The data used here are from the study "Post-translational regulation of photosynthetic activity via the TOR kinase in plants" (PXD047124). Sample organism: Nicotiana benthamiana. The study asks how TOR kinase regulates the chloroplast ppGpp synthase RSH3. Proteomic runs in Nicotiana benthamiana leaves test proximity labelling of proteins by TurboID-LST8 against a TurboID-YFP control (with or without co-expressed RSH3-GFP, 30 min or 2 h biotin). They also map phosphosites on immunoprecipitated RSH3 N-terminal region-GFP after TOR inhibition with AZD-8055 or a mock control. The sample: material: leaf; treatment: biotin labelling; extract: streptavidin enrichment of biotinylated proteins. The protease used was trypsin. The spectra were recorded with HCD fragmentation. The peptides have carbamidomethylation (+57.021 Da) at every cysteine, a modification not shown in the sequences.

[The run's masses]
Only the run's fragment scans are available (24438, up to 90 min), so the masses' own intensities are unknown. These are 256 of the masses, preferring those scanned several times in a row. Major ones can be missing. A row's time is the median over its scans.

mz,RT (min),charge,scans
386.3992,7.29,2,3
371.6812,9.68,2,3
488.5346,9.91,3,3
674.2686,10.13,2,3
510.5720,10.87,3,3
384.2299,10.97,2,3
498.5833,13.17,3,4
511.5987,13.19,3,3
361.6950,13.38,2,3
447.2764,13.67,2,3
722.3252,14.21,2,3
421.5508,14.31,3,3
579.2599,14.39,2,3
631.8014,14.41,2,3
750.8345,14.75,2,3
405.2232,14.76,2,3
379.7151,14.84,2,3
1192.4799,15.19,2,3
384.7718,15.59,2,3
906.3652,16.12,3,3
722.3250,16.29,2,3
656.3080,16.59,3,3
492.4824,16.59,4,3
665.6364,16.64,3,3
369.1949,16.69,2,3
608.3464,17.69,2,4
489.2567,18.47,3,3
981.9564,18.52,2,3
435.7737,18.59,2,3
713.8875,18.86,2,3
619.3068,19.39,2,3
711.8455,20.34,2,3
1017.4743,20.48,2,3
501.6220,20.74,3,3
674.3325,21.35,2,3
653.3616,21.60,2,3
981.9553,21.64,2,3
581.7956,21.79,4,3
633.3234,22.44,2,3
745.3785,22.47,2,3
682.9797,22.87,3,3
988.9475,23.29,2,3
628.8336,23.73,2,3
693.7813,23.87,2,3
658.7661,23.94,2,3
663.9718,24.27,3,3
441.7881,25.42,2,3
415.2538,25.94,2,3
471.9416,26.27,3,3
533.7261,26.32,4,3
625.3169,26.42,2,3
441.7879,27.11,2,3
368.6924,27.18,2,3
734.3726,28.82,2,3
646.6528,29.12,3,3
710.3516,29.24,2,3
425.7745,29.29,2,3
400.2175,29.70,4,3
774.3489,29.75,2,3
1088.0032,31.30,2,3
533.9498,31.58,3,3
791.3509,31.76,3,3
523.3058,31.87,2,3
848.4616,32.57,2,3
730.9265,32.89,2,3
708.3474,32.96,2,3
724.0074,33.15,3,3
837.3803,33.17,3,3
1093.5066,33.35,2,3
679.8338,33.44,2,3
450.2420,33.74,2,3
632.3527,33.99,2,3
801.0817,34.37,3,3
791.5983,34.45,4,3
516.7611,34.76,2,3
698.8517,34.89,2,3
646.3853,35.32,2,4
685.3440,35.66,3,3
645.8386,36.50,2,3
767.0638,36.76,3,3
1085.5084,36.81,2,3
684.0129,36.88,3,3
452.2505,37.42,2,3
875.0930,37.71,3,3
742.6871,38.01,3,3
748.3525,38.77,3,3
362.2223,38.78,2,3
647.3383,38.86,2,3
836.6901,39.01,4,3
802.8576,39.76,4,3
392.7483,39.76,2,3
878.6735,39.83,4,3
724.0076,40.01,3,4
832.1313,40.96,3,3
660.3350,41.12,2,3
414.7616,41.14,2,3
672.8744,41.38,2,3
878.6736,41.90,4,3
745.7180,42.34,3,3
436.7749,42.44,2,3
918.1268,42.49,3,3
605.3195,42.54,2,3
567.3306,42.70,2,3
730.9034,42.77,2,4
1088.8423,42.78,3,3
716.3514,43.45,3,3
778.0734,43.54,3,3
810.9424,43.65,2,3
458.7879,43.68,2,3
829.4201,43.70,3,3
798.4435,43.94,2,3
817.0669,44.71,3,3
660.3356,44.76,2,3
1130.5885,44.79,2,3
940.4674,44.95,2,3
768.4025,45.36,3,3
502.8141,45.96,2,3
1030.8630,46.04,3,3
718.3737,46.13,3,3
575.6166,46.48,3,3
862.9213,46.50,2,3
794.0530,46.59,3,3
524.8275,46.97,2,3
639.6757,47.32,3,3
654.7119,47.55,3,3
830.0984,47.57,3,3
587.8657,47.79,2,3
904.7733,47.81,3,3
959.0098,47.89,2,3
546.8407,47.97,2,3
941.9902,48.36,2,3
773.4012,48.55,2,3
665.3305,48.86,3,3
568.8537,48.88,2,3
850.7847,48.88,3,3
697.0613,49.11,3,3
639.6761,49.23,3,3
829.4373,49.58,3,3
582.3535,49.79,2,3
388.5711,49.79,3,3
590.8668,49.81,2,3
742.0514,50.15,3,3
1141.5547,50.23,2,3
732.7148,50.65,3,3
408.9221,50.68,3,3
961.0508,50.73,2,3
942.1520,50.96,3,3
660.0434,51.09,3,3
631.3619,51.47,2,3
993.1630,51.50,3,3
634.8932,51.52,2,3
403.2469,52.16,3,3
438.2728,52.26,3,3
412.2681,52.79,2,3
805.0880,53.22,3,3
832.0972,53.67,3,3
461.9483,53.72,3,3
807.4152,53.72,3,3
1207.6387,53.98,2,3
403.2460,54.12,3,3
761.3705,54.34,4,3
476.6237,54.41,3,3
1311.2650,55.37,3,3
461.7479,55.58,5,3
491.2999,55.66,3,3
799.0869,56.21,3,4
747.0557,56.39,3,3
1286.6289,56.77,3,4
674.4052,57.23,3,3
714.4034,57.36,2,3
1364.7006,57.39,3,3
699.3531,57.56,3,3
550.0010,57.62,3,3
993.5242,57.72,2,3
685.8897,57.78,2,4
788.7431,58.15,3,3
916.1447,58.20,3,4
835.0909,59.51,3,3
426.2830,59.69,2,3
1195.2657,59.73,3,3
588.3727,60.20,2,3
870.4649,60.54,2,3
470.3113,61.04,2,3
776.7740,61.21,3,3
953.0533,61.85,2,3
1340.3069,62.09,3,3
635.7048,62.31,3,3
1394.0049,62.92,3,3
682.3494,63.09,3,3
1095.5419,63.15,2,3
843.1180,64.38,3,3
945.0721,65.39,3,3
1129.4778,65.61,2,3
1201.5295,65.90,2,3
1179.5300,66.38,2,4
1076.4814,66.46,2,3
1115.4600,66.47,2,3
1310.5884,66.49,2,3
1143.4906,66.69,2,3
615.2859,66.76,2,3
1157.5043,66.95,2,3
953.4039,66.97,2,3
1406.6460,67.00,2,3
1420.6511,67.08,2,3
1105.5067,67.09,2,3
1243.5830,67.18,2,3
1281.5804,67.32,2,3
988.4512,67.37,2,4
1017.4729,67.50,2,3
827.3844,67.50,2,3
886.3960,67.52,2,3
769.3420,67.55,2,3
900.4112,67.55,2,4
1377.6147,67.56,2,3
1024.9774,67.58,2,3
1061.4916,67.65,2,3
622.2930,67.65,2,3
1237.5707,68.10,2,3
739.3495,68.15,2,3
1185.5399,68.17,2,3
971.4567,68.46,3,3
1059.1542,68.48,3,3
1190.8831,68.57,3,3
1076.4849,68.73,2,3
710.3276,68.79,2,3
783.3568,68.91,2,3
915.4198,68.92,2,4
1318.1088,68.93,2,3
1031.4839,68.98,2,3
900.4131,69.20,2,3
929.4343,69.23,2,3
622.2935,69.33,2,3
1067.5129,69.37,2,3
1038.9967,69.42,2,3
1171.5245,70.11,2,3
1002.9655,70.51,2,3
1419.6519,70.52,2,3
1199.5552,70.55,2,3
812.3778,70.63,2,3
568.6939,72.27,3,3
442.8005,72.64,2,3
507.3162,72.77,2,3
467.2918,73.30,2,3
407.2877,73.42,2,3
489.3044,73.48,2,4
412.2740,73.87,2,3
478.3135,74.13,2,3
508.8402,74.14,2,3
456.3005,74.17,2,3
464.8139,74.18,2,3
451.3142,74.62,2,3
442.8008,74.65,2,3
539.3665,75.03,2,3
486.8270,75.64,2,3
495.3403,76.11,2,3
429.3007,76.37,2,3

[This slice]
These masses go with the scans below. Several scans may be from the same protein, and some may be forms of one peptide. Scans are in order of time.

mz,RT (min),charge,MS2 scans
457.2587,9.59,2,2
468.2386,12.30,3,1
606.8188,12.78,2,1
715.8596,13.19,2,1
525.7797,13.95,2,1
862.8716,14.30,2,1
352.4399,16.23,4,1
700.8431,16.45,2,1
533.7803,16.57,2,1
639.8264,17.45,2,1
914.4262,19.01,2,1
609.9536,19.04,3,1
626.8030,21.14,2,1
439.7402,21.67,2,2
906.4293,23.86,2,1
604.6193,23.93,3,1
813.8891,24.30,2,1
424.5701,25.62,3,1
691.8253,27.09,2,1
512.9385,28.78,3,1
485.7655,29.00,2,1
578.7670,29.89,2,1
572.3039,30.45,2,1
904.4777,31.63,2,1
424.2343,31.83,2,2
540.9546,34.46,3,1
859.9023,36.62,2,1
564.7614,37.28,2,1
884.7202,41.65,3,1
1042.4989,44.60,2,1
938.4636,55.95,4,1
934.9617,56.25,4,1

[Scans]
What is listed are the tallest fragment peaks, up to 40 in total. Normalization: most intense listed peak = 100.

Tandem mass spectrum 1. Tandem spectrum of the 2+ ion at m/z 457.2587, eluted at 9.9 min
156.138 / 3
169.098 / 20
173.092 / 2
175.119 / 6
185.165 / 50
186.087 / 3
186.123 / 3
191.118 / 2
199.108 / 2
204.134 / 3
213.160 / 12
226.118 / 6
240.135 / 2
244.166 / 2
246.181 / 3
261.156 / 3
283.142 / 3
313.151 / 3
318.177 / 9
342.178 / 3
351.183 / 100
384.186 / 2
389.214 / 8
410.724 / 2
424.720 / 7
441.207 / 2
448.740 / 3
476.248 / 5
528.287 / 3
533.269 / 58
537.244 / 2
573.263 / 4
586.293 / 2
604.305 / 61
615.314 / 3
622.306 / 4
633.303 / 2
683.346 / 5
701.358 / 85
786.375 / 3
Ranked matches:
  VIPAGSAGGGK	0.99
Peak assignments: 351.183 = y9++, 701.358 = y9+, 604.305 = y8+, 533.269 = y7+, 185.165 = a2+, 169.098 = int PA, 213.160 = b2+, 318.177 = y4+, 389.214 = y5+, 226.118 = int PAG, 476.248 = y6+, 683.346 = y9-H2O+, 261.156 = y3+, 342.178 = y9-H2O++, 204.134 = y2+, 186.123 = y2-H2O+, 186.087 = int AGG, 313.151 = int PAGS, 441.207 = int PAGSAG, 586.293 = y8-H2O+, 384.186 = int PAGSA

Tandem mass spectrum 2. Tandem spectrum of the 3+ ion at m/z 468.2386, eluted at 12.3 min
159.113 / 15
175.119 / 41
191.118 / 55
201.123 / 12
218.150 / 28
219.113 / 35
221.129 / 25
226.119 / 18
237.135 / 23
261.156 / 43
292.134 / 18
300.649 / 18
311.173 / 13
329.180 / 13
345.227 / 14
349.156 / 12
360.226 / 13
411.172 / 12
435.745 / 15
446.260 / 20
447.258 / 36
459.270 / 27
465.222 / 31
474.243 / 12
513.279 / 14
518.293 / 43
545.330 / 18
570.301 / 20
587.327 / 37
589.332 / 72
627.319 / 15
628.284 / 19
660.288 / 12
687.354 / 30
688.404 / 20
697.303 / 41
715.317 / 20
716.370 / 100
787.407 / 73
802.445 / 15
Ranked matches:
  VHNNYSVAASVNK	0.99
Peak assignments: 589.332 = y6+, 518.293 = y5+, 261.156 = y2+, 697.303 = b6-H2O+, 447.258 = y4+, 465.222 = b4+, 237.135 = b2+, 688.404 = y7+, 715.317 = b6+, 628.284 = b5+, 329.180 = int SVAA, 360.226 = y3+, 349.156 = b6-H2O++

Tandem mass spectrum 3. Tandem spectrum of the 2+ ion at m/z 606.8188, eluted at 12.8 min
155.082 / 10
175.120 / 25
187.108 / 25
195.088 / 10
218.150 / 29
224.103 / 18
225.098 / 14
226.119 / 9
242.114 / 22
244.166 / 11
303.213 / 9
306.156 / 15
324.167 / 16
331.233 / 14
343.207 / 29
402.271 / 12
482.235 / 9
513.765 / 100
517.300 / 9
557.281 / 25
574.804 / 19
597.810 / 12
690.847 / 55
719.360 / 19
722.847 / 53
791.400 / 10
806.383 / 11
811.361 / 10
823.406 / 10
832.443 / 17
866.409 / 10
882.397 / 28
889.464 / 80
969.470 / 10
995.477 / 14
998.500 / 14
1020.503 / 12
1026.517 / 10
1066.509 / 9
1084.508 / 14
Ranked matches:
  VSHGLSDDALAK	0.90
Peak assignments: 513.765 = y10++, 889.464 = y9+, 218.150 = y2+, 882.397 = b9+, 557.281 = y11++, 187.108 = b2+, 719.360 = y7+, 832.443 = y8+, 324.167 = b3+, 306.156 = b3-H2O+, 995.477 = b10+, 225.098 = int SH, 331.233 = y3+, 597.810 = parent-H2O++, 402.271 = y4+, 811.361 = b8+, 1026.517 = y10+, 195.088 = int HG, 1066.509 = b11+, 517.300 = y5+

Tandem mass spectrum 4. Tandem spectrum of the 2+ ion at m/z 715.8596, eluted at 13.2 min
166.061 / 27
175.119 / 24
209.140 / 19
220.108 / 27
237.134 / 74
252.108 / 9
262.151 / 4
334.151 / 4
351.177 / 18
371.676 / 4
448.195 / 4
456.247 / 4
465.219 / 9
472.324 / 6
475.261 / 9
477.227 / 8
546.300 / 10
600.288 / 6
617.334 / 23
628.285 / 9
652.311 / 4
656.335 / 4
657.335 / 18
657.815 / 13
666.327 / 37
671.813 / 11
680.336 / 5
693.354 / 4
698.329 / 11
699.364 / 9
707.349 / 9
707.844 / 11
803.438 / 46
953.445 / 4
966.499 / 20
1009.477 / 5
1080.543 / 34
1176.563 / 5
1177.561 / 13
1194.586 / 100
Ranked matches:
  VHNNYSVAASVNR	0.99
Peak assignments: 1194.586 = y11+, 237.134 = b2+, 803.438 = y8+, 666.327 = y12++, 1080.543 = y10+, 175.119 = y1+, 617.334 = y6+, 966.499 = y9+, 209.140 = a2+, 351.177 = b3+, 657.815 = y12-NH3++, 1177.561 = y11-NH3+, 707.844 = parent-NH3++ isotope, 546.300 = y5+, 707.349 = parent-NH3++, 475.261 = y4+, 465.219 = b4+, 628.285 = b5+, 252.108 = int HN, 600.288 = a5+, 334.151 = b3-NH3+, 448.195 = b4-NH3+

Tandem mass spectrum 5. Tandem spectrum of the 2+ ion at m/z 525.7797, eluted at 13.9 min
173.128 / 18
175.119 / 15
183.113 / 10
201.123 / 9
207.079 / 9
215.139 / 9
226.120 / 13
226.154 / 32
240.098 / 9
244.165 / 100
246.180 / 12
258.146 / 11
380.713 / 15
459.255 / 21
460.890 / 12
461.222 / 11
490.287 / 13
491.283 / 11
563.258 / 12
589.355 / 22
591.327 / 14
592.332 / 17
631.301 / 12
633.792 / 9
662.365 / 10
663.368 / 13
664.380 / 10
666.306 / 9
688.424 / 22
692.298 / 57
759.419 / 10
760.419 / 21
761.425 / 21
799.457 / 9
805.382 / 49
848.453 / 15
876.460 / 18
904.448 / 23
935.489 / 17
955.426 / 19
Ranked matches:
  M(+15.99)SQVVETLK	0.90
Peak assignments: 904.448 = b8+, 688.424 = y6+, 589.355 = y5+, 490.287 = y4+, 207.079 = a2+, 799.457 = y7-NH3+

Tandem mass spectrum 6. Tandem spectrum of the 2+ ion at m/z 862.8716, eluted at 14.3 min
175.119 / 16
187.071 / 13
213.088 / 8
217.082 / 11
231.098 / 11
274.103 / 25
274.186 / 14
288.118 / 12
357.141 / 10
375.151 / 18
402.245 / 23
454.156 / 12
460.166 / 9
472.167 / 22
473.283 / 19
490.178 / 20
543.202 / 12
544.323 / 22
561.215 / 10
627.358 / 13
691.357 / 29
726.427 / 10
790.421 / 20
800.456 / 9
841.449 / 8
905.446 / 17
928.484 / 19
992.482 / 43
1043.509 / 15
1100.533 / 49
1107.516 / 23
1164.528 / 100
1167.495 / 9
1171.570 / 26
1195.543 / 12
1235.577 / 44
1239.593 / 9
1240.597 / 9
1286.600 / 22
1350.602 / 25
Ranked matches:
  SGETDAGDSDVM(+15.99)AAQVR	0.99
Peak assignments: 1164.528 = y11+, 1100.533 = y11-CH4SO+, 1235.577 = y12+, 992.482 = y9+, 691.357 = y6+, 1171.570 = y12-CH4SO+, 1350.602 = y13+, 274.103 = b3+, 402.245 = y3+, 1107.516 = y10+, 472.167 = b5-H2O+, 544.323 = y5+, 1286.600 = y13-CH4SO+, 790.421 = y7+, 490.178 = b5+, 473.283 = y4+, 928.484 = y9-CH4SO+, 375.151 = b4+, 905.446 = y8+, 175.119 = y1+, 1043.509 = y10-CH4SO+, 274.186 = y2+, 187.071 = int GE, 627.358 = y6-CH4SO+, 543.202 = b6-H2O+, 288.118 = int GET, 217.082 = int TD, 231.098 = int ET, 357.141 = b4-H2O+, 561.215 = b6+, 726.427 = y7-CH4SO+, 213.088 = int ET-H2O, 841.449 = y8-CH4SO+

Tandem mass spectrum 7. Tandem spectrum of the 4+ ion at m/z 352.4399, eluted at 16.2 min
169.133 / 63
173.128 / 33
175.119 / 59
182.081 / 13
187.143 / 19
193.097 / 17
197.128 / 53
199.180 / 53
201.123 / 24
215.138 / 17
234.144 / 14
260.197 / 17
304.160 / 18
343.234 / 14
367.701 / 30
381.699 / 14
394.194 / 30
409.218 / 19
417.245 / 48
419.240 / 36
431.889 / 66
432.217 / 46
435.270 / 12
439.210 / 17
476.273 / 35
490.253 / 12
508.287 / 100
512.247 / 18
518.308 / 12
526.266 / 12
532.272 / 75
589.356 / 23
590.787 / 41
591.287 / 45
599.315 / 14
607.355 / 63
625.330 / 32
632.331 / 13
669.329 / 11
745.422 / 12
Ranked matches:
  LLERPEHDLER	0.99
Peak assignments: 532.272 = y4+, 431.889 = y10+++, 175.119 = y1+, 199.180 = a2+, 417.245 = y3+, 591.287 = y9++ isotope, 590.787 = y9++, 394.194 = y9+++, 512.247 = int ERPE, 304.160 = y2+, 439.210 = y7-H2O++, 526.266 = y8++, 669.329 = y5+

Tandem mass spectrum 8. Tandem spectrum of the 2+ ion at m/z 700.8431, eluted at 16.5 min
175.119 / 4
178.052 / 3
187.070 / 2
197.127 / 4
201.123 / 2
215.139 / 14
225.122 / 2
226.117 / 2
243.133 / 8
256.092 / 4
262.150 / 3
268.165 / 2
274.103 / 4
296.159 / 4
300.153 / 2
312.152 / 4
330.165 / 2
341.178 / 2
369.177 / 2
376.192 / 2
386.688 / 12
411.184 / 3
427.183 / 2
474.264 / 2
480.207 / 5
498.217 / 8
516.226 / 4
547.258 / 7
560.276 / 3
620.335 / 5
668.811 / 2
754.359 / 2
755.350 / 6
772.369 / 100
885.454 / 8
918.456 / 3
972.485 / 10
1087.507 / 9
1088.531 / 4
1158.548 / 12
Ranked matches:
  ELADSLPQGNSNR	0.99
Peak assignments: 772.369 = y7+, 215.139 = a2+, 1158.548 = y11+, 386.688 = y7++, 972.485 = y9+, 1087.507 = y10+, 243.133 = b2+, 498.217 = b5-H2O+, 885.454 = y8+, 547.258 = y5+, 274.103 = int ADS, 256.092 = int ADS-H2O, 175.119 = y1+, 296.159 = b3-H2O+, 516.226 = b5+, 411.184 = b4-H2O+, 225.122 = b2-H2O+, 376.192 = y3+, 226.117 = int PQ, 300.153 = int LAD, 187.070 = int AD, 754.359 = y7-H2O+, 201.123 = int SL

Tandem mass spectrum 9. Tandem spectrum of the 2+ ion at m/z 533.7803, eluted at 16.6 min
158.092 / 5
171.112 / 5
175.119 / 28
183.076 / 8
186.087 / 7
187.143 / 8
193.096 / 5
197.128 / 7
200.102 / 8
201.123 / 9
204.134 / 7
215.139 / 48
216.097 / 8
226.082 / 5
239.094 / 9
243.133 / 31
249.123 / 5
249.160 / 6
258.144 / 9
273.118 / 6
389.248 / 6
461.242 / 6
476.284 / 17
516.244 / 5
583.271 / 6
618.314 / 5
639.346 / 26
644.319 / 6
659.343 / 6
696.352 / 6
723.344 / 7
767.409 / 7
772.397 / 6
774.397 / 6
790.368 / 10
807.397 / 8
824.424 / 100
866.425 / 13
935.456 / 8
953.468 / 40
Ranked matches:
  LEGQYSLTR	0.99
Peak assignments: 824.424 = y7+, 215.139 = a2+, 953.468 = y8+, 243.133 = b2+, 175.119 = y1+, 639.346 = y5+, 476.284 = y4+, 201.123 = int SL, 935.456 = y8-H2O+, 807.397 = y7-NH3+, 186.087 = int GQ, 767.409 = y6+, 389.248 = y3+, 158.092 = y1-NH3+

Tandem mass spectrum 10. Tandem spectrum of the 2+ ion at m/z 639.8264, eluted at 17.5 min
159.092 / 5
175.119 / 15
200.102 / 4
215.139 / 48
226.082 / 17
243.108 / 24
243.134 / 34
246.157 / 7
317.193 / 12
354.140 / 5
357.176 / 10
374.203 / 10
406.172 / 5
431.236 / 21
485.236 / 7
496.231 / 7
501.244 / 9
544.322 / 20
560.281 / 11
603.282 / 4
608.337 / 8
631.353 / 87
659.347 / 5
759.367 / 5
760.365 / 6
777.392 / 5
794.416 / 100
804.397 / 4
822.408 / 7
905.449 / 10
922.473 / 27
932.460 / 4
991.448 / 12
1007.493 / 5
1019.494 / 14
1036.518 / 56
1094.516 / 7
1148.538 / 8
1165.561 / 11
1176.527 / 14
Ranked matches:
  LENQYSLNAAR	0.99
Peak assignments: 794.416 = y7+, 631.353 = y6+, 1036.518 = y9+, 215.139 = a2+, 243.134 = b2+, 922.473 = y8+, 243.108 = int NQ, 431.236 = y4+, 544.322 = y5+, 175.119 = y1+, 1019.494 = y9-NH3+, 317.193 = y3+, 1165.561 = y10+, 905.449 = y8-NH3+, 357.176 = b3+, 1148.538 = y10-NH3+, 246.157 = y2+, 485.236 = b4+, 406.172 = int NQY, 777.392 = y7-NH3+

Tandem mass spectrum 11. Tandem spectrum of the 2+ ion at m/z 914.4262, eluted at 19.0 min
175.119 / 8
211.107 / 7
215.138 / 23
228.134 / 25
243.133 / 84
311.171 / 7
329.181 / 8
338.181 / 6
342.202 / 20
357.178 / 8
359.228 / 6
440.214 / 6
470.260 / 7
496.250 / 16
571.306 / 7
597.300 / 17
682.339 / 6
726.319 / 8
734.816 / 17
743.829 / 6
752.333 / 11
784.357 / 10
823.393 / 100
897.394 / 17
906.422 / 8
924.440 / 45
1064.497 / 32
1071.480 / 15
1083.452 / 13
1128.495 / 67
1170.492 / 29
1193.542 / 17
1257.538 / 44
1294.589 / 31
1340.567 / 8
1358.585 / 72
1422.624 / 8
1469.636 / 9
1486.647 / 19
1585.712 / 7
Ranked matches:
  IEVQTEGM(+15.99)TPETGTYR	0.99
Peak assignments: 823.393 = y7+, 243.133 = b2+, 1358.585 = y12+, 1128.495 = y10+, 924.440 = y8+, 1257.538 = y11+, 1064.497 = y10-CH4SO+, 1294.589 = y12-CH4SO+, 228.134 = int VQ, 215.138 = a2+, 342.202 = b3+, 1486.647 = y13+, 734.816 = y13-H2O++, 1193.542 = y11-CH4SO+, 597.300 = y5+, 496.250 = y4+, 1071.480 = y9+, 784.357 = y14-H2O++, 1340.567 = y12-H2O+, 357.178 = int EVQ, 906.422 = y8-H2O+, 175.119 = y1+, 329.181 = int VQT, 470.260 = b4+, 571.306 = b5+, 1585.712 = y14+, 311.171 = int VQT-H2O, 682.339 = b6-H2O+, 743.829 = y13++, 338.181 = y2+

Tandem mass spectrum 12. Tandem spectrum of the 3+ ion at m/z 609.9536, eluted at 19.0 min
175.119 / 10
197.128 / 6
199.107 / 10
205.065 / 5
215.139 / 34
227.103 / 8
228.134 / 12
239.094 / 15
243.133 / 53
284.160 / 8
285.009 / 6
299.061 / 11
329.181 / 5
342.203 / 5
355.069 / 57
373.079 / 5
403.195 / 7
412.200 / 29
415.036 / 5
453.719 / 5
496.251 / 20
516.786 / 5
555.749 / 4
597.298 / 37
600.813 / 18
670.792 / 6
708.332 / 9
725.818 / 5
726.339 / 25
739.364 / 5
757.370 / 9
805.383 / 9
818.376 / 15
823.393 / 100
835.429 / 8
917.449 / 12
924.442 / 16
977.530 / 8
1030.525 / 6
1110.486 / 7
Same neutral mass as scan 11, in a different charge state and at about the same time. Shared peaks include scan 11's b2+, b3+, y1+, y4+, y5+, y7+ and y8+.
Ranked matches:
  IEVQTEGM(+15.99)TPETGTYR	0.99
Peak assignments: 823.393 = y7+, 243.133 = b2+, 597.298 = y5+, 215.139 = a2+, 412.200 = y7++, 726.339 = y6+, 496.251 = y4+, 924.442 = y8+, 228.134 = int VQ, 175.119 = y1+, 199.107 = int TP, 708.332 = y6-H2O+, 805.383 = y7-H2O+, 757.370 = b7+, 227.103 = int PE, 403.195 = y7-H2O++, 1110.486 = y10-H2O+, 670.792 = y12-H2O++, 453.719 = y8-H2O++, 342.203 = b3+, 205.065 = int GM(+15.99), 739.364 = b7-H2O+, 329.181 = int VQT, 555.749 = y10-H2O++

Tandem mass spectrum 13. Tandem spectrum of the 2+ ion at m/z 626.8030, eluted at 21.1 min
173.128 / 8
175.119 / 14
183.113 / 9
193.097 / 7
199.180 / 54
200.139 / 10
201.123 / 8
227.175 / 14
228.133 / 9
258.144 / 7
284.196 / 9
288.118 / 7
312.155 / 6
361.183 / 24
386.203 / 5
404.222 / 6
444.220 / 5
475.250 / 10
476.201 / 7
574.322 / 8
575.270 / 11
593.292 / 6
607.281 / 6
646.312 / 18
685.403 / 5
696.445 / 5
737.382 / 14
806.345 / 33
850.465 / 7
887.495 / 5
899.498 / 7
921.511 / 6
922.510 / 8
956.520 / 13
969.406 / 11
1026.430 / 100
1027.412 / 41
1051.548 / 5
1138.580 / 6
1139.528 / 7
Ranked matches:
  LIGYCAVDGER	0.99
Peak assignments: 1026.430 = y9+, 199.180 = a2+, 806.345 = y7+, 361.183 = y3+, 646.312 = y6+, 227.175 = b2+, 175.119 = y1+, 969.406 = y8+, 575.270 = y5+, 284.196 = b3+, 476.201 = y4+, 1139.528 = y10+, 607.281 = b5+
Likely co-fragmented peptide: LSEALYVAEQK, 2+, precursor 625.84. Ions: 201.123 = b2+, 475.250 = y4+, 574.322 = y5+, 737.382 = y6+, 850.465 = y7+

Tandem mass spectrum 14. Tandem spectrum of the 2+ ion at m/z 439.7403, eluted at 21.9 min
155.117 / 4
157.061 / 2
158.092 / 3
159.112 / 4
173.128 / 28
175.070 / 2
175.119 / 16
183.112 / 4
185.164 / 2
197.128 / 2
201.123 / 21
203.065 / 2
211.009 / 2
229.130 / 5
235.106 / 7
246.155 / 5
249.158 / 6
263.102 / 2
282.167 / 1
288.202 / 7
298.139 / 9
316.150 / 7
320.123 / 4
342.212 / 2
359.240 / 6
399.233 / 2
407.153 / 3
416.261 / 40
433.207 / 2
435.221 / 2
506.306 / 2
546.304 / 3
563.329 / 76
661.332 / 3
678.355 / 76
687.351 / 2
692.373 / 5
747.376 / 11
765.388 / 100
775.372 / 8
Ranked matches:
  LSDFGLAR	0.85
  ISDFGLAR	0.10
Mass alone cannot separate the I and L versions.
Peak assignments, taking the likeliest candidate: 765.388 = y7+, 563.329 = y5+, 678.355 = y6+, 416.261 = y4+, 173.128 = a2+, 201.123 = b2+, 175.119 = y1+, 747.376 = y7-H2O+, 298.139 = b3-H2O+, 316.150 = b3+, 235.106 = int DF-CO, 359.240 = y3+, 246.155 = y2+, 229.130 = y2-NH3+, 320.123 = int DFG, 183.112 = b2-H2O+, 661.332 = y6-NH3+, 158.092 = y1-NH3+, 407.153 = int SDFG, 546.304 = y5-NH3+, 399.233 = y4-NH3+, 203.065 = int SD, 263.102 = int DF, 433.207 = int DFGL, 342.212 = y3-NH3+, 175.070 = int SD-CO, 282.167 = y5++

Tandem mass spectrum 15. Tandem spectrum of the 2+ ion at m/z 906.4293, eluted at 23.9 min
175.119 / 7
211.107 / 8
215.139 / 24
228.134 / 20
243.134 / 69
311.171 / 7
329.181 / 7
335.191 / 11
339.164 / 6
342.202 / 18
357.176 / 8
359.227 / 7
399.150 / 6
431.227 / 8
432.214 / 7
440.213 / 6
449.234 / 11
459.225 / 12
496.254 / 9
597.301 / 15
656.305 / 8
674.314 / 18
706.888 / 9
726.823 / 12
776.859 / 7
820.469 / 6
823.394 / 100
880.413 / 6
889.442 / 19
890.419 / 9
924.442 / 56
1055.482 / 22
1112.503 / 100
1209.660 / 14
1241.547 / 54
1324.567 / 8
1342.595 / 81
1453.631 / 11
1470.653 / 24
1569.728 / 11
Compared with scan 11, this peptide measures about 15.99 Da lighter. Recurring here: that scan's b2+, b3+, y1+, y4+, y5+, y7+ and y8+. Shifted by that mass: scan 11's y9+ to 1055.482, y10+ to 1112.503, y11+ to 1241.547, y12+ to 1342.595, y13+ to 1470.653.
Ranked matches:
  IEVQTEGMTPETGTYR	0.99
Peak assignments: 823.394 = y7+, 1112.503 = y10+, 1342.595 = y12+, 243.134 = b2+, 924.442 = y8+, 1241.547 = y11+, 1470.653 = y13+, 215.139 = a2+, 1055.482 = y9+, 228.134 = int VQ, 342.202 = b3+, 597.301 = y5+, 726.823 = y13-H2O++, 1453.631 = y13-NH3+, 1569.728 = y14+, 496.254 = y4+, 357.176 = int EVQ, 329.181 = int VQT, 311.171 = int VQT-H2O, 175.119 = y1+, 339.164 = int EVQ-H2O

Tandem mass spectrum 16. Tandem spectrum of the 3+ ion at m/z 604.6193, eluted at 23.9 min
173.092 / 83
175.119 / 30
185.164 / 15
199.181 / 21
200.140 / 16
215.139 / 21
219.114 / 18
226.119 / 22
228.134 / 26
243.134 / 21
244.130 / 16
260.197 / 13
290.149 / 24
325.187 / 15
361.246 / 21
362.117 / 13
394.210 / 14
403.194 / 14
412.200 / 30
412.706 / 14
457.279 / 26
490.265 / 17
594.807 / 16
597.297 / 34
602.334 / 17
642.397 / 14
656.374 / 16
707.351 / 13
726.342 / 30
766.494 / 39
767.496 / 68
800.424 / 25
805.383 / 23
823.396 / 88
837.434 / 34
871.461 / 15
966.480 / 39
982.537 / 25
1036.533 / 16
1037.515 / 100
Same neutral mass as scan 15, in a different charge state and at about the same time. Recurring here: scan 15's b2+, y1+, y5+ and y7+.
Ranked matches:
  IEVQTEGMTPETGTYR	0.90
Peak assignments: 823.396 = y7+, 597.297 = y5+, 175.119 = y1+, 726.342 = y6+, 412.200 = y7++, 290.149 = y5-H2O++, 805.383 = y7-H2O+, 215.139 = a2+, 243.134 = b2+, 403.194 = y7-H2O++

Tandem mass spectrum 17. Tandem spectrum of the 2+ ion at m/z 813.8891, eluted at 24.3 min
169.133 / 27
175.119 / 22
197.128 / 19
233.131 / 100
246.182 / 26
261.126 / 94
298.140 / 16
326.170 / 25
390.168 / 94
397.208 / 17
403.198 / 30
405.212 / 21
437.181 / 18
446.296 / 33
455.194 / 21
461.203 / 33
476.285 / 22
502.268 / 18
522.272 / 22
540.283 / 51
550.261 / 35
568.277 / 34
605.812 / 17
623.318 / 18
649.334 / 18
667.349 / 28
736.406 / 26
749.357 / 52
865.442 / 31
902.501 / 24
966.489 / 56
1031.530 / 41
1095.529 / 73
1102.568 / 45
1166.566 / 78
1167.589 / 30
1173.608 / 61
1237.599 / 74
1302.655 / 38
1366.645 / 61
Ranked matches:
  M(+15.99)LEAAETEIM(+15.99)TTVR	0.99
Peak assignments: 233.131 = a2+, 261.126 = b2+, 390.168 = b3+, 1166.566 = y10+, 1237.599 = y11+, 1095.529 = y9+, 1366.645 = y12+, 1173.608 = y11-CH4SO+, 966.489 = y8+, 1102.568 = y10-CH4SO+, 1031.530 = y9-CH4SO+, 1302.655 = y12-CH4SO+, 461.203 = b4+, 865.442 = y7+, 736.406 = y6+, 326.170 = b3-CH4SO+, 476.285 = y4+, 175.119 = y1+, 197.128 = b2-CH4SO+, 623.318 = y5+, 397.208 = b4-CH4SO+

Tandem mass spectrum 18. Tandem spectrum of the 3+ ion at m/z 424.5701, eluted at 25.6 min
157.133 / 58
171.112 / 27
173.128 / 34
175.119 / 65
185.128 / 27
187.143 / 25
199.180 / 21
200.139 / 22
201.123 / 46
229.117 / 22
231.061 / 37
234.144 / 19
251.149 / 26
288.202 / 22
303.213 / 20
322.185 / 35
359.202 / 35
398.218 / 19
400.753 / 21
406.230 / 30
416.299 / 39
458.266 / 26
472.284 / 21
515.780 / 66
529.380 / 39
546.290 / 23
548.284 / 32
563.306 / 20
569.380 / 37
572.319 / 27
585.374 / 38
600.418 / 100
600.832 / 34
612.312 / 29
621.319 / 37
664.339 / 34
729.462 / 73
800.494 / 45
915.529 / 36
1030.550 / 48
Ranked matches:
  AGLDDAEALIRK	0.99
Peak assignments: 600.418 = y5+, 729.462 = y6+, 515.780 = y9++, 157.133 = int AL-CO, 1030.550 = y9+, 201.123 = int LD-CO, 800.494 = y7+, 529.380 = y4+, 416.299 = y3+, 231.061 = int DD, 915.529 = y8+, 600.832 = y11++, 185.128 = int AL, 171.112 = int GL, 572.319 = y10++, 458.266 = y8++, 200.139 = y3-NH3++, 229.117 = int LD, 400.753 = y7++, 303.213 = y2+, 563.306 = b11++

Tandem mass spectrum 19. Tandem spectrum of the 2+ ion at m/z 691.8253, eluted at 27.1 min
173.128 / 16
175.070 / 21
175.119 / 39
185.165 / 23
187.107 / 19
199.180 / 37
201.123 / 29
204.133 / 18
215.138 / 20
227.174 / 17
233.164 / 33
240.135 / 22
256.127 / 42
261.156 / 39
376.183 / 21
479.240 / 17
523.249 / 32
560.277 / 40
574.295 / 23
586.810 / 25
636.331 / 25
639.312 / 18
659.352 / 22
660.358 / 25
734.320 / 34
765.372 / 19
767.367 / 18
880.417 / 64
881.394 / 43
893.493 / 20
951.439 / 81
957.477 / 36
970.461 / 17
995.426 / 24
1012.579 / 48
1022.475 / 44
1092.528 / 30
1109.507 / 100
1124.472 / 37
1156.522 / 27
Ranked matches:
  SSVSAADELFDGGK	0.99
Peak assignments: 1109.507 = y11+, 951.439 = y9+, 1022.475 = y10+, 256.127 = b3-H2O+, 261.156 = y3+, 523.249 = y5+, 636.331 = y6+, 376.183 = y4+, 175.070 = b2+, 187.107 = y2-NH3+, 765.372 = y7+, 204.133 = y2+

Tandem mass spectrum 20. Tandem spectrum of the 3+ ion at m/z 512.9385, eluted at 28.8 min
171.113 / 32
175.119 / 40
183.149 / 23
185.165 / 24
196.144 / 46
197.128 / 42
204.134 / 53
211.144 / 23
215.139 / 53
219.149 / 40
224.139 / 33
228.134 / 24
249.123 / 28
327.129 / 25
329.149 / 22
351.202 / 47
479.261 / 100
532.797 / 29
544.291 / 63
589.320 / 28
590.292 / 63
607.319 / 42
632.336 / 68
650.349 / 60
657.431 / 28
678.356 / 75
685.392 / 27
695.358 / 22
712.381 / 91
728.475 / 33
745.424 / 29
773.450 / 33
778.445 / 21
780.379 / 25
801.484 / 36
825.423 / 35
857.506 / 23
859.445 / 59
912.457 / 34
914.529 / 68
Ranked matches:
  KLNMGPAFAQGAFGK	0.99
Peak assignments: 479.261 = y5+, 712.381 = b7+, 678.356 = y7+, 544.291 = b5+, 590.292 = y6-NH3+, 859.445 = b8+, 204.134 = y2+, 351.202 = y3+, 607.319 = y6+, 825.423 = y8+, 695.358 = b7-NH3+

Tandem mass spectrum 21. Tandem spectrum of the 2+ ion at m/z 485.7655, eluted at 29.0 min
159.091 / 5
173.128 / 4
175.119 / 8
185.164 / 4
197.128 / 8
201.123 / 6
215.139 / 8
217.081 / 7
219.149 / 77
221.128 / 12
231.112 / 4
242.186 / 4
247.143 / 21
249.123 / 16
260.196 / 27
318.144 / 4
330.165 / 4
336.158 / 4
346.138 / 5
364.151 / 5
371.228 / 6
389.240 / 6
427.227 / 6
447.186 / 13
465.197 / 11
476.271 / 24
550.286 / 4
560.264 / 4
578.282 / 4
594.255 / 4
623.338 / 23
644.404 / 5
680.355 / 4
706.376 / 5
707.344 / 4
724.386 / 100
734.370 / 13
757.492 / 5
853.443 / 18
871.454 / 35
Ranked matches:
  VFTFSELK	0.99
Peak assignments: 724.386 = y6+, 219.149 = a2+, 871.454 = y7+, 260.196 = y2+, 476.271 = y4+, 623.338 = y5+, 247.143 = b2+, 853.443 = y7-H2O+, 249.123 = int FT, 221.128 = int FT-CO, 465.197 = int TFSE, 217.081 = int SE, 371.228 = y3-H2O+, 427.227 = y7-H2O++, 389.240 = y3+, 364.151 = int FSE, 706.376 = y6-H2O+, 346.138 = int FSE-H2O, 330.165 = int SEL, 231.112 = int FT-H2O, 242.186 = y2-H2O+

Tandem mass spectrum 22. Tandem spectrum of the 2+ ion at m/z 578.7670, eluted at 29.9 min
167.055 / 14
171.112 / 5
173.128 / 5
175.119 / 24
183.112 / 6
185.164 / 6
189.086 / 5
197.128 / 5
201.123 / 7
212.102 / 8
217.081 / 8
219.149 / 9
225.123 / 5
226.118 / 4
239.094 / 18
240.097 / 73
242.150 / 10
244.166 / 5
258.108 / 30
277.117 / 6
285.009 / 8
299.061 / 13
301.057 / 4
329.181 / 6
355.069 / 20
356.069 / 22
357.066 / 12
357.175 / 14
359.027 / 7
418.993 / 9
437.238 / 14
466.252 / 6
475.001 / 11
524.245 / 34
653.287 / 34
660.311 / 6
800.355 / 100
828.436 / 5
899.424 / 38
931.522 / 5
Ranked matches:
  (+42.01)-SQVFEGYER	0.99
Peak assignments: 800.355 = y6+, 240.097 = b2-H2O+, 899.424 = y7+, 524.245 = y4+, 653.287 = y5+, 258.108 = b2+, 175.119 = y1+, 357.175 = b3+, 277.117 = int FE, 329.181 = a3+

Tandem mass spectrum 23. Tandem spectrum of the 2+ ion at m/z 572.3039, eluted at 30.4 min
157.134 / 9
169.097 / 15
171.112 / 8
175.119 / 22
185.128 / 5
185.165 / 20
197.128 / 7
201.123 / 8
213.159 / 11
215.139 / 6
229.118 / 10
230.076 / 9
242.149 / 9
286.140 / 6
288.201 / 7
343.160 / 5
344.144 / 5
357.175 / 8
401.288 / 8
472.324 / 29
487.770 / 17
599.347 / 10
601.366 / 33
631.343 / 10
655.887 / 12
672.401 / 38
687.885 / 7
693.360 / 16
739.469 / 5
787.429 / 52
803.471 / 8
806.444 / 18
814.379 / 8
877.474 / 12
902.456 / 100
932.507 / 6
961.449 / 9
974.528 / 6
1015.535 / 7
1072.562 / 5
Against scan 18, the neutral mass is about 128.10 Da lighter. Shifted by that mass: that scan's y2+ to 175.119 (y1+ here), y3+ to 288.201 (y2+ here), y4+ to 401.288 (y3+ here), y5+ to 472.324 (y4+ here), y6+ to 601.366 (y5+ here).
Ranked matches:
  AGLDDAEALIR	0.99
Peak assignments: 902.456 = y8+, 787.429 = y7+, 672.401 = y6+, 601.366 = y5+, 472.324 = y4+, 175.119 = y1+, 229.118 = int LD, 242.149 = b3+, 157.134 = int AL-CO, 201.123 = int LD-CO, 171.112 = int GL, 401.288 = y3+, 357.175 = b4+, 1015.535 = y9+, 288.201 = y2+, 286.140 = int GLD, 1072.562 = y10+, 344.144 = int LDD, 185.128 = int AL

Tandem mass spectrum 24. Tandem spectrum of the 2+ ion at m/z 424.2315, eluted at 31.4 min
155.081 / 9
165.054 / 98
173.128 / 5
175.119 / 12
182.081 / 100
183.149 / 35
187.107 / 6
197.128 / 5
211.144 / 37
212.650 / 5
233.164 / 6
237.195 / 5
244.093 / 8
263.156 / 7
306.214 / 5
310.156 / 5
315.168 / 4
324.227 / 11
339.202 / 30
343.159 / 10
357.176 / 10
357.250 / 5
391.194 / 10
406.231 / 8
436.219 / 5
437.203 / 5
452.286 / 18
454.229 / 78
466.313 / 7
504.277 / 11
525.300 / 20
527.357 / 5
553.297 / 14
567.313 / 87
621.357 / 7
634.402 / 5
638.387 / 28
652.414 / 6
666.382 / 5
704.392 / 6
Ranked matches:
  NPELLVY	0.90
Peak assignments: 182.081 = y1+, 567.313 = b5+, 454.229 = b4+, 638.387 = a6+, 436.219 = b4-H2O+, 437.203 = b4-NH3+, 666.382 = b6+

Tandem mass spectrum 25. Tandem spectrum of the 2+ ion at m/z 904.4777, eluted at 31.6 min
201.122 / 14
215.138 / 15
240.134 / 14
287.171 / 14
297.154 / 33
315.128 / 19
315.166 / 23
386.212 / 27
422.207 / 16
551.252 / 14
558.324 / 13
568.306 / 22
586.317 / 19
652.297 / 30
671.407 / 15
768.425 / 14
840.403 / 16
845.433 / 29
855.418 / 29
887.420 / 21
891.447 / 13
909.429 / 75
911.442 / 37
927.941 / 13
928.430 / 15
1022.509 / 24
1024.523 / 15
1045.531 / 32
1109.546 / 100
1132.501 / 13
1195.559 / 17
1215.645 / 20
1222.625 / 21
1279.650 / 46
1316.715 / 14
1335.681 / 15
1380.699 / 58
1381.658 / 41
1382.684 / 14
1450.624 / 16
Ranked matches:
  IGGSLTGISIGTVTEM(+15.99)QK	0.99
Peak assignments: 1109.546 = y10+, 909.429 = y8+, 1380.699 = y13+, 1279.650 = y12+, 297.154 = b4-H2O+, 652.297 = y5+, 845.433 = y8-CH4SO+, 1022.509 = y9+, 315.166 = b4+, 568.306 = b7-H2O+, 1222.625 = y11+, 1215.645 = y12-CH4SO+, 586.317 = b7+, 422.207 = y3+, 215.138 = int LT, 551.252 = y4+, 768.425 = b9-H2O+, 287.171 = a4+, 201.122 = int SL, 558.324 = a7+

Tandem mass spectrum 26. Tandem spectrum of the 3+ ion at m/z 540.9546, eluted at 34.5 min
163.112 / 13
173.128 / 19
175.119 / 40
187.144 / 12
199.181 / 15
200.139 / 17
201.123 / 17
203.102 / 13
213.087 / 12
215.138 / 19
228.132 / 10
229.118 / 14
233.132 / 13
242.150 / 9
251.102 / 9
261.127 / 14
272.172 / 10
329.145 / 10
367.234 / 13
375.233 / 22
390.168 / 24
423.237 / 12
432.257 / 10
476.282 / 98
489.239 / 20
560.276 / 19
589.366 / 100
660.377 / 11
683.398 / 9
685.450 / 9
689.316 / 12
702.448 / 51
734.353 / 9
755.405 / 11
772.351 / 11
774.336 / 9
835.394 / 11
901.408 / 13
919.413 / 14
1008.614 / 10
Ranked matches:
  M(+15.99)LEVAETEILTTVR	0.99
Peak assignments: 589.366 = y5+, 476.282 = y4+, 702.448 = y6+, 175.119 = y1+, 390.168 = b3+, 375.233 = y3+, 489.239 = b4+, 173.128 = int TV-CO, 560.276 = b5+, 215.138 = int LT, 201.123 = int TV, 229.118 = int EV, 919.413 = b8+, 261.127 = b2+, 233.132 = a2+, 203.102 = int TT, 901.408 = b8-H2O+, 689.316 = b6+, 187.144 = int LT-CO, 772.351 = b7-H2O+

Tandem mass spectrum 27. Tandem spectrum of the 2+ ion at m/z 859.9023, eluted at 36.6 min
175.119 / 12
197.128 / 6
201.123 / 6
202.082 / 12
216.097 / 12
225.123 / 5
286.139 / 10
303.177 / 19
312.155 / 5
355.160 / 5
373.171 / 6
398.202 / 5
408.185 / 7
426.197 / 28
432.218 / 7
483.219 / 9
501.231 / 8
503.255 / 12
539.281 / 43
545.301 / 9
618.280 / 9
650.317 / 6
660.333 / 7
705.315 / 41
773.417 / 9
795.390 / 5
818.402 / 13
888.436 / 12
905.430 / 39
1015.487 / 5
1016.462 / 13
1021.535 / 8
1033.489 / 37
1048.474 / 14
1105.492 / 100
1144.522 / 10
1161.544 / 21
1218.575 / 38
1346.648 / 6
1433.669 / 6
Ranked matches:
  GDLSQIGCDLDELQR	0.99
Peak assignments: 1105.492 = y9+, 1218.575 = y10+, 303.177 = y2+, 1048.474 = y8+, 175.119 = y1+, 216.097 = int SQ, 888.436 = y7+, 286.139 = b3+, 545.301 = y4+, 483.219 = b5-H2O+, 773.417 = y6+, 501.231 = b5+, 660.333 = y5+, 373.171 = b4+, 1346.648 = y11+, 201.123 = int LS, 1433.669 = y12+, 355.160 = b4-H2O+
Likely co-fragmented peptide: QISNLQQSISDAEQR, 2+, precursor 858.93. Ions: 432.218 = y3+, 503.255 = y4+, 618.280 = y5+, 705.315 = y6+, 818.402 = y7+, 905.430 = y8+, 1033.489 = y9+, 1161.544 = y10+

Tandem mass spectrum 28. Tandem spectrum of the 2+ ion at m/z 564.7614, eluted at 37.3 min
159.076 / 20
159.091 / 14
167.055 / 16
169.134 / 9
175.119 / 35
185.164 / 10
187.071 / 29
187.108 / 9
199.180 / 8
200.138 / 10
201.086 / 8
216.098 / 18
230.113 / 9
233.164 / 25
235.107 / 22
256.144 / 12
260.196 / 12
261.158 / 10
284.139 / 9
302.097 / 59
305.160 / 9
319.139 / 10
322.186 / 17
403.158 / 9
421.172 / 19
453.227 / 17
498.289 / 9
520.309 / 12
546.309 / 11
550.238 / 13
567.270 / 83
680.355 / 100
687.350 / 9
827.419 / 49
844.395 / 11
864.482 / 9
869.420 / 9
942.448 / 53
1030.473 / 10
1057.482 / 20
Ranked matches:
  ADDFINMFR	0.99
Peak assignments: 680.355 = y5+, 567.270 = y4+, 302.097 = b3+, 942.448 = y7+, 827.419 = y6+, 175.119 = y1+, 187.071 = b2+, 233.164 = int FI-CO, 159.076 = a2+, 1057.482 = y8+, 322.186 = y2+, 453.227 = y3+, 550.238 = y4-NH3+, 261.158 = int FI, 284.139 = y4++, 305.160 = y2-NH3+

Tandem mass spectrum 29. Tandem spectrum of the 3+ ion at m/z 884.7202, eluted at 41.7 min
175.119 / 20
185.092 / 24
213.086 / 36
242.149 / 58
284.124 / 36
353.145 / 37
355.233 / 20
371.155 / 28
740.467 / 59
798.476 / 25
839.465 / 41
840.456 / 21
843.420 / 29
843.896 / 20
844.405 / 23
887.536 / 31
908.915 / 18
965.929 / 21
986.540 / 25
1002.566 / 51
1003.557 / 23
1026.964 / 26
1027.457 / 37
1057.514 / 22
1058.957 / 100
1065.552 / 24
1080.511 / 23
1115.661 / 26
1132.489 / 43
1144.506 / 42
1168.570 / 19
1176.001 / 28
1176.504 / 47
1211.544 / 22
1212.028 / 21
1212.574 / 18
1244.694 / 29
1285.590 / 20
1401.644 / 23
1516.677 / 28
Ranked matches:
  ETASFGEDEAVDEKADDFINM(+15.99)FR	0.99
Peak assignments: 1058.957 = y18++, 1176.504 = y20++ isotope, 1132.489 = y19++, 1144.506 = y9+, 1027.457 = y18-CH4SO++ isotope, 213.086 = b2-H2O+, 284.124 = b3-H2O+, 843.420 = y6+, 1516.677 = y12+, 1176.001 = y20++, 371.155 = b4-H2O+, 1026.964 = y18-CH4SO++, 1401.644 = y11+, 844.405 = y14++ isotope, 1080.511 = y9-CH4SO+, 1211.544 = y21++, 965.929 = y16++, 843.896 = y14++, 175.119 = y1+

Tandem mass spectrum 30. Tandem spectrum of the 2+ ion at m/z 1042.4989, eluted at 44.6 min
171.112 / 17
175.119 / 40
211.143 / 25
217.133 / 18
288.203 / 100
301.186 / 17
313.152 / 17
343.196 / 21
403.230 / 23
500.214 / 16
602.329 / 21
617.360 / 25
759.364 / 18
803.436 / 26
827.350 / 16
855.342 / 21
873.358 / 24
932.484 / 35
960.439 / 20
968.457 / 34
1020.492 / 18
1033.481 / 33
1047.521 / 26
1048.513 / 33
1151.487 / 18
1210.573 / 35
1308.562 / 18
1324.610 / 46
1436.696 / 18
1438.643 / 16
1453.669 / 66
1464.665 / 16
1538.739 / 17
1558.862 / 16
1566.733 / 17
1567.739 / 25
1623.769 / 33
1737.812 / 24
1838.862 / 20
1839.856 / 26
Ranked matches:
  FPTNGLENYDEWTIDLR via the M+1 peak	0.99
Peak assignments: 288.203 = y2+, 1453.669 = y11+, 1324.610 = y10+, 175.119 = y1+, 932.484 = y7+, 1210.573 = y9+, 968.457 = y16++, 1033.481 = parent-NH3++, 1623.769 = y13+, 1047.521 = y8+, 1839.856 = y15+ isotope, 803.436 = y6+, 617.360 = y5+, 1567.739 = y12+ isotope, 1737.812 = y14+, 403.230 = y3+, 1838.862 = y15+, 759.364 = b7+, 217.133 = a2+, 1151.487 = b10+, 1566.733 = y12+, 171.112 = int GL, 313.152 = int PTN, 500.214 = b5-NH3+

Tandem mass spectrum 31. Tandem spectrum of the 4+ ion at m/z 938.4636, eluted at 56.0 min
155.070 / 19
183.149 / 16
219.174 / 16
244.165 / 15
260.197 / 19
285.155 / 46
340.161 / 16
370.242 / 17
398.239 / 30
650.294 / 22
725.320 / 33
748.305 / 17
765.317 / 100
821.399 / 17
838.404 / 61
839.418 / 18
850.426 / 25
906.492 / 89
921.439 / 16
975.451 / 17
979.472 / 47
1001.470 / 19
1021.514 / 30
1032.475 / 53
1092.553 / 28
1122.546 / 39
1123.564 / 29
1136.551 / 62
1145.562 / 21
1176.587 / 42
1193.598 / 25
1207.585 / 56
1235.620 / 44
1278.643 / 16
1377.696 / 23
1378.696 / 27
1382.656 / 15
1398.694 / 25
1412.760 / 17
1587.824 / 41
Ranked matches:
  INGLPGVGEGNNLYPGGQYFDPLGLADDPTTFAELK via the M+1 peak	0.90
Peak assignments: 906.492 = y8+, 1136.551 = y10+, 1207.585 = y11+, 285.155 = b3+, 1235.620 = b13+, 1176.587 = y22++, 1587.824 = y15+, 1122.546 = b12+, 398.239 = b4+, 1021.514 = y9+, 1378.696 = y13+ isotope, 1398.694 = b14+, 1377.696 = y13+, 650.294 = int PGGQYF, 260.197 = y2+, 370.242 = a4+, 340.161 = int PGGQ

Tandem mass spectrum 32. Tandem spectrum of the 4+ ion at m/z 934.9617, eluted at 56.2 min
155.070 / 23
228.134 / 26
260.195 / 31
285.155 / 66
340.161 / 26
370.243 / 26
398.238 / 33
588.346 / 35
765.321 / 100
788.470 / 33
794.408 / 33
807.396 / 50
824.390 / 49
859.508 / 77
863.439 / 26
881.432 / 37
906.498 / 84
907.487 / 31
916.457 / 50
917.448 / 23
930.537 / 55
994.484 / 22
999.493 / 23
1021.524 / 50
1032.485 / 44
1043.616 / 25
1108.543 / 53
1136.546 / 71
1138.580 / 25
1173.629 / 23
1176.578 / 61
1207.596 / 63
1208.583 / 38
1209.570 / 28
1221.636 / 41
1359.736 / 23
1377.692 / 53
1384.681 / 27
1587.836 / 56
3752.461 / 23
Ranked matches:
  INGLPGVGDGNNLYPGGQYFDPLGLADDPTTFAELK via the M+1 peak	0.90
Peak assignments: 906.498 = y8+, 1136.546 = y10+, 285.155 = b3+, 1207.596 = y11+, 1176.578 = y22++, 1587.836 = y15+, 1108.543 = b12+, 1377.692 = y13+, 916.457 = y17-H2O++, 1021.524 = y9+, 1221.636 = b13+, 794.408 = y15++, 398.238 = b4+, 260.195 = y2+, 1384.681 = b14+, 228.134 = b2+, 370.243 = a4+, 340.161 = int PGGQ, 863.439 = b10-NH3+, 994.484 = b11+

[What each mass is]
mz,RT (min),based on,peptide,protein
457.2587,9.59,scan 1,VIPAGSAGGGK,40S ribosomal protein S11 (A0A1U7VEL4)
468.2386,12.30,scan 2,VHNNYSVAASVNK,non-specific serine/threonine protein kinase (A0A1U7X550)
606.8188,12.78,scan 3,VSHGLSDDALAK,non-specific serine/threonine protein kinase (A0A1U7X550)
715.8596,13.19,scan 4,VHNNYSVAASVNR,a variant or close relative of non-specific serine/threonine protein kinase (A0A1U7X550)
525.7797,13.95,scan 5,M(+15.99)SQVVETLK,non-specific serine/threonine protein kinase (A0A1U7VCE7)
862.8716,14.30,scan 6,SGETDAGDSDVM(+15.99)AAQVR,Uncharacterized protein LOC107759468 (A0AC58TYQ9)
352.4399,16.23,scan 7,LLERPEHDLER,a variant or close relative of non-specific serine/threonine protein kinase (A0A1U7X550)
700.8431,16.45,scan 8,ELADSLPQGNSNR,Uncharacterized protein LOC107759468 (A0AC58TYQ9)
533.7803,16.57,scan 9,LEGQYSLTR,a variant or close relative of non-specific serine/threonine protein kinase (A0A1U7VCE7)
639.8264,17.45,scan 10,LENQYSLNAAR,non-specific serine/threonine protein kinase (A0A1U7VCE7)
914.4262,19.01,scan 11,IEVQTEGM(+15.99)TPETGTYR,non-specific serine/threonine protein kinase (A0A1U7X550)
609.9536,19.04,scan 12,IEVQTEGM(+15.99)TPETGTYR,non-specific serine/threonine protein kinase (A0A1U7X550)
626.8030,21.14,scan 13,LIGYCAVDGER,non-specific serine/threonine protein kinase (A0A1U7VCE7)
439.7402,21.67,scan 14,LSDFGLAR,non-specific serine/threonine protein kinase (A0A1U7VCE7)
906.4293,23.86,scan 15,IEVQTEGMTPETGTYR,non-specific serine/threonine protein kinase (A0A1U7X550)
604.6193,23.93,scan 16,IEVQTEGMTPETGTYR,non-specific serine/threonine protein kinase (A0A1U7X550)
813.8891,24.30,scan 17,M(+15.99)LEAAETEIM(+15.99)TTVR,a variant or close relative of non-specific serine/threonine protein kinase (A0A1U7X550)
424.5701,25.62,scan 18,AGLDDAEALIRK,Vesicle transport v-SNARE 13-like (A0A1U7VU38)
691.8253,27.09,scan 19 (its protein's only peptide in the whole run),SSVSAADELFDGGK,Uncharacterized protein LOC104235457 isoform X1 (A0A1U7XM08) (rests on one peptide)
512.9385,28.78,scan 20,KLNMGPAFAQGAFGK,non-specific serine/threonine protein kinase (A0A1U7X550)
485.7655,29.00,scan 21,VFTFSELK,non-specific serine/threonine protein kinase (A0A1U7VCE7)
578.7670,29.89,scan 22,(+42.01)-SQVFEGYER,Vesicle transport v-SNARE 13-like (A0A1U7VU38)
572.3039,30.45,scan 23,AGLDDAEALIR,Vesicle transport v-SNARE 13-like (A0A1U7VU38)
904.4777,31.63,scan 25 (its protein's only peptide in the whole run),IGGSLTGISIGTVTEM(+15.99)QK,Amino acid permease 3-like (A0A1U7YHE5) (rests on one peptide)
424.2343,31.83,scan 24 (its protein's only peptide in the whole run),NPELLVY,Uncharacterized protein LOC104245526 (A0A1U7Y5P7) (rests on one peptide)
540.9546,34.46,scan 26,M(+15.99)LEVAETEILTTVR,non-specific serine/threonine protein kinase (A0A1U7X550)
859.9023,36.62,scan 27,GDLSQIGCDLDELQR,Uncharacterized protein LOC107759468 (A0AC58TYQ9)
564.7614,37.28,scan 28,ADDFINMFR,Uncharacterized protein LOC104247231 (A0A1U7YED9)
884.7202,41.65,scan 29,ETASFGEDEAVDEKADDFINM(+15.99)FR,Uncharacterized protein LOC104247231 (A0A1U7YED9)
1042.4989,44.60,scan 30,FPTNGLENYDEWTIDLR via the M+1 peak,non-specific serine/threonine protein kinase (A0A1U7X550)
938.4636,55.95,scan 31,INGLPGVGEGNNLYPGGQYFDPLGLADDPTTFAELK via the M+1 peak,"Chlorophyll a-b binding protein, chloroplastic (A0A1U7XZL5)"
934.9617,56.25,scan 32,INGLPGVGDGNNLYPGGQYFDPLGLADDPTTFAELK via the M+1 peak,"a variant or close relative of Chlorophyll a-b binding protein, chloroplastic (A0A1U7XZL5)"

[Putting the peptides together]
- Scans 2, 3, 4, 7, 11, 12, 15, 16, 17, 20, 26 and 30: 9 peptides of non-specific serine/threonine protein kinase (LOC104235216, A0A1U7X550, Nicotiana sylvestris) or of its close relatives.
- Scans 5, 9, 10, 13, 14 and 21: 6 peptides of non-specific serine/threonine protein kinase (LOC104212017, A0A1U7VCE7, Nicotiana sylvestris) or of its close relatives.
- Scans 6, 8 and 27: 3 peptides of Uncharacterized protein LOC107759468 (LOC107759468, A0AC58TYQ9, Nicotiana tabacum). These scans cover residues 48-64, 181-195 and 255-267 of its 296 residues.
- Scans 18, 22 and 23: 3 peptides of Vesicle transport v-SNARE 13-like (LOC104217376, A0A1U7VU38, Nicotiana sylvestris). These scans cover residues 2-10 and 43-54 of its 221 residues.
- Scans 28 and 29: 2 peptides of Uncharacterized protein LOC104247231 (LOC104247231, A0A1U7YED9, Nicotiana sylvestris). These scans cover residues 189-211 of its 235 residues.
- Scans 31 and 32: 2 peptides of Chlorophyll a-b binding protein, chloroplastic (LOC104242912, A0A1U7XZL5, Nicotiana sylvestris) or of its close relatives.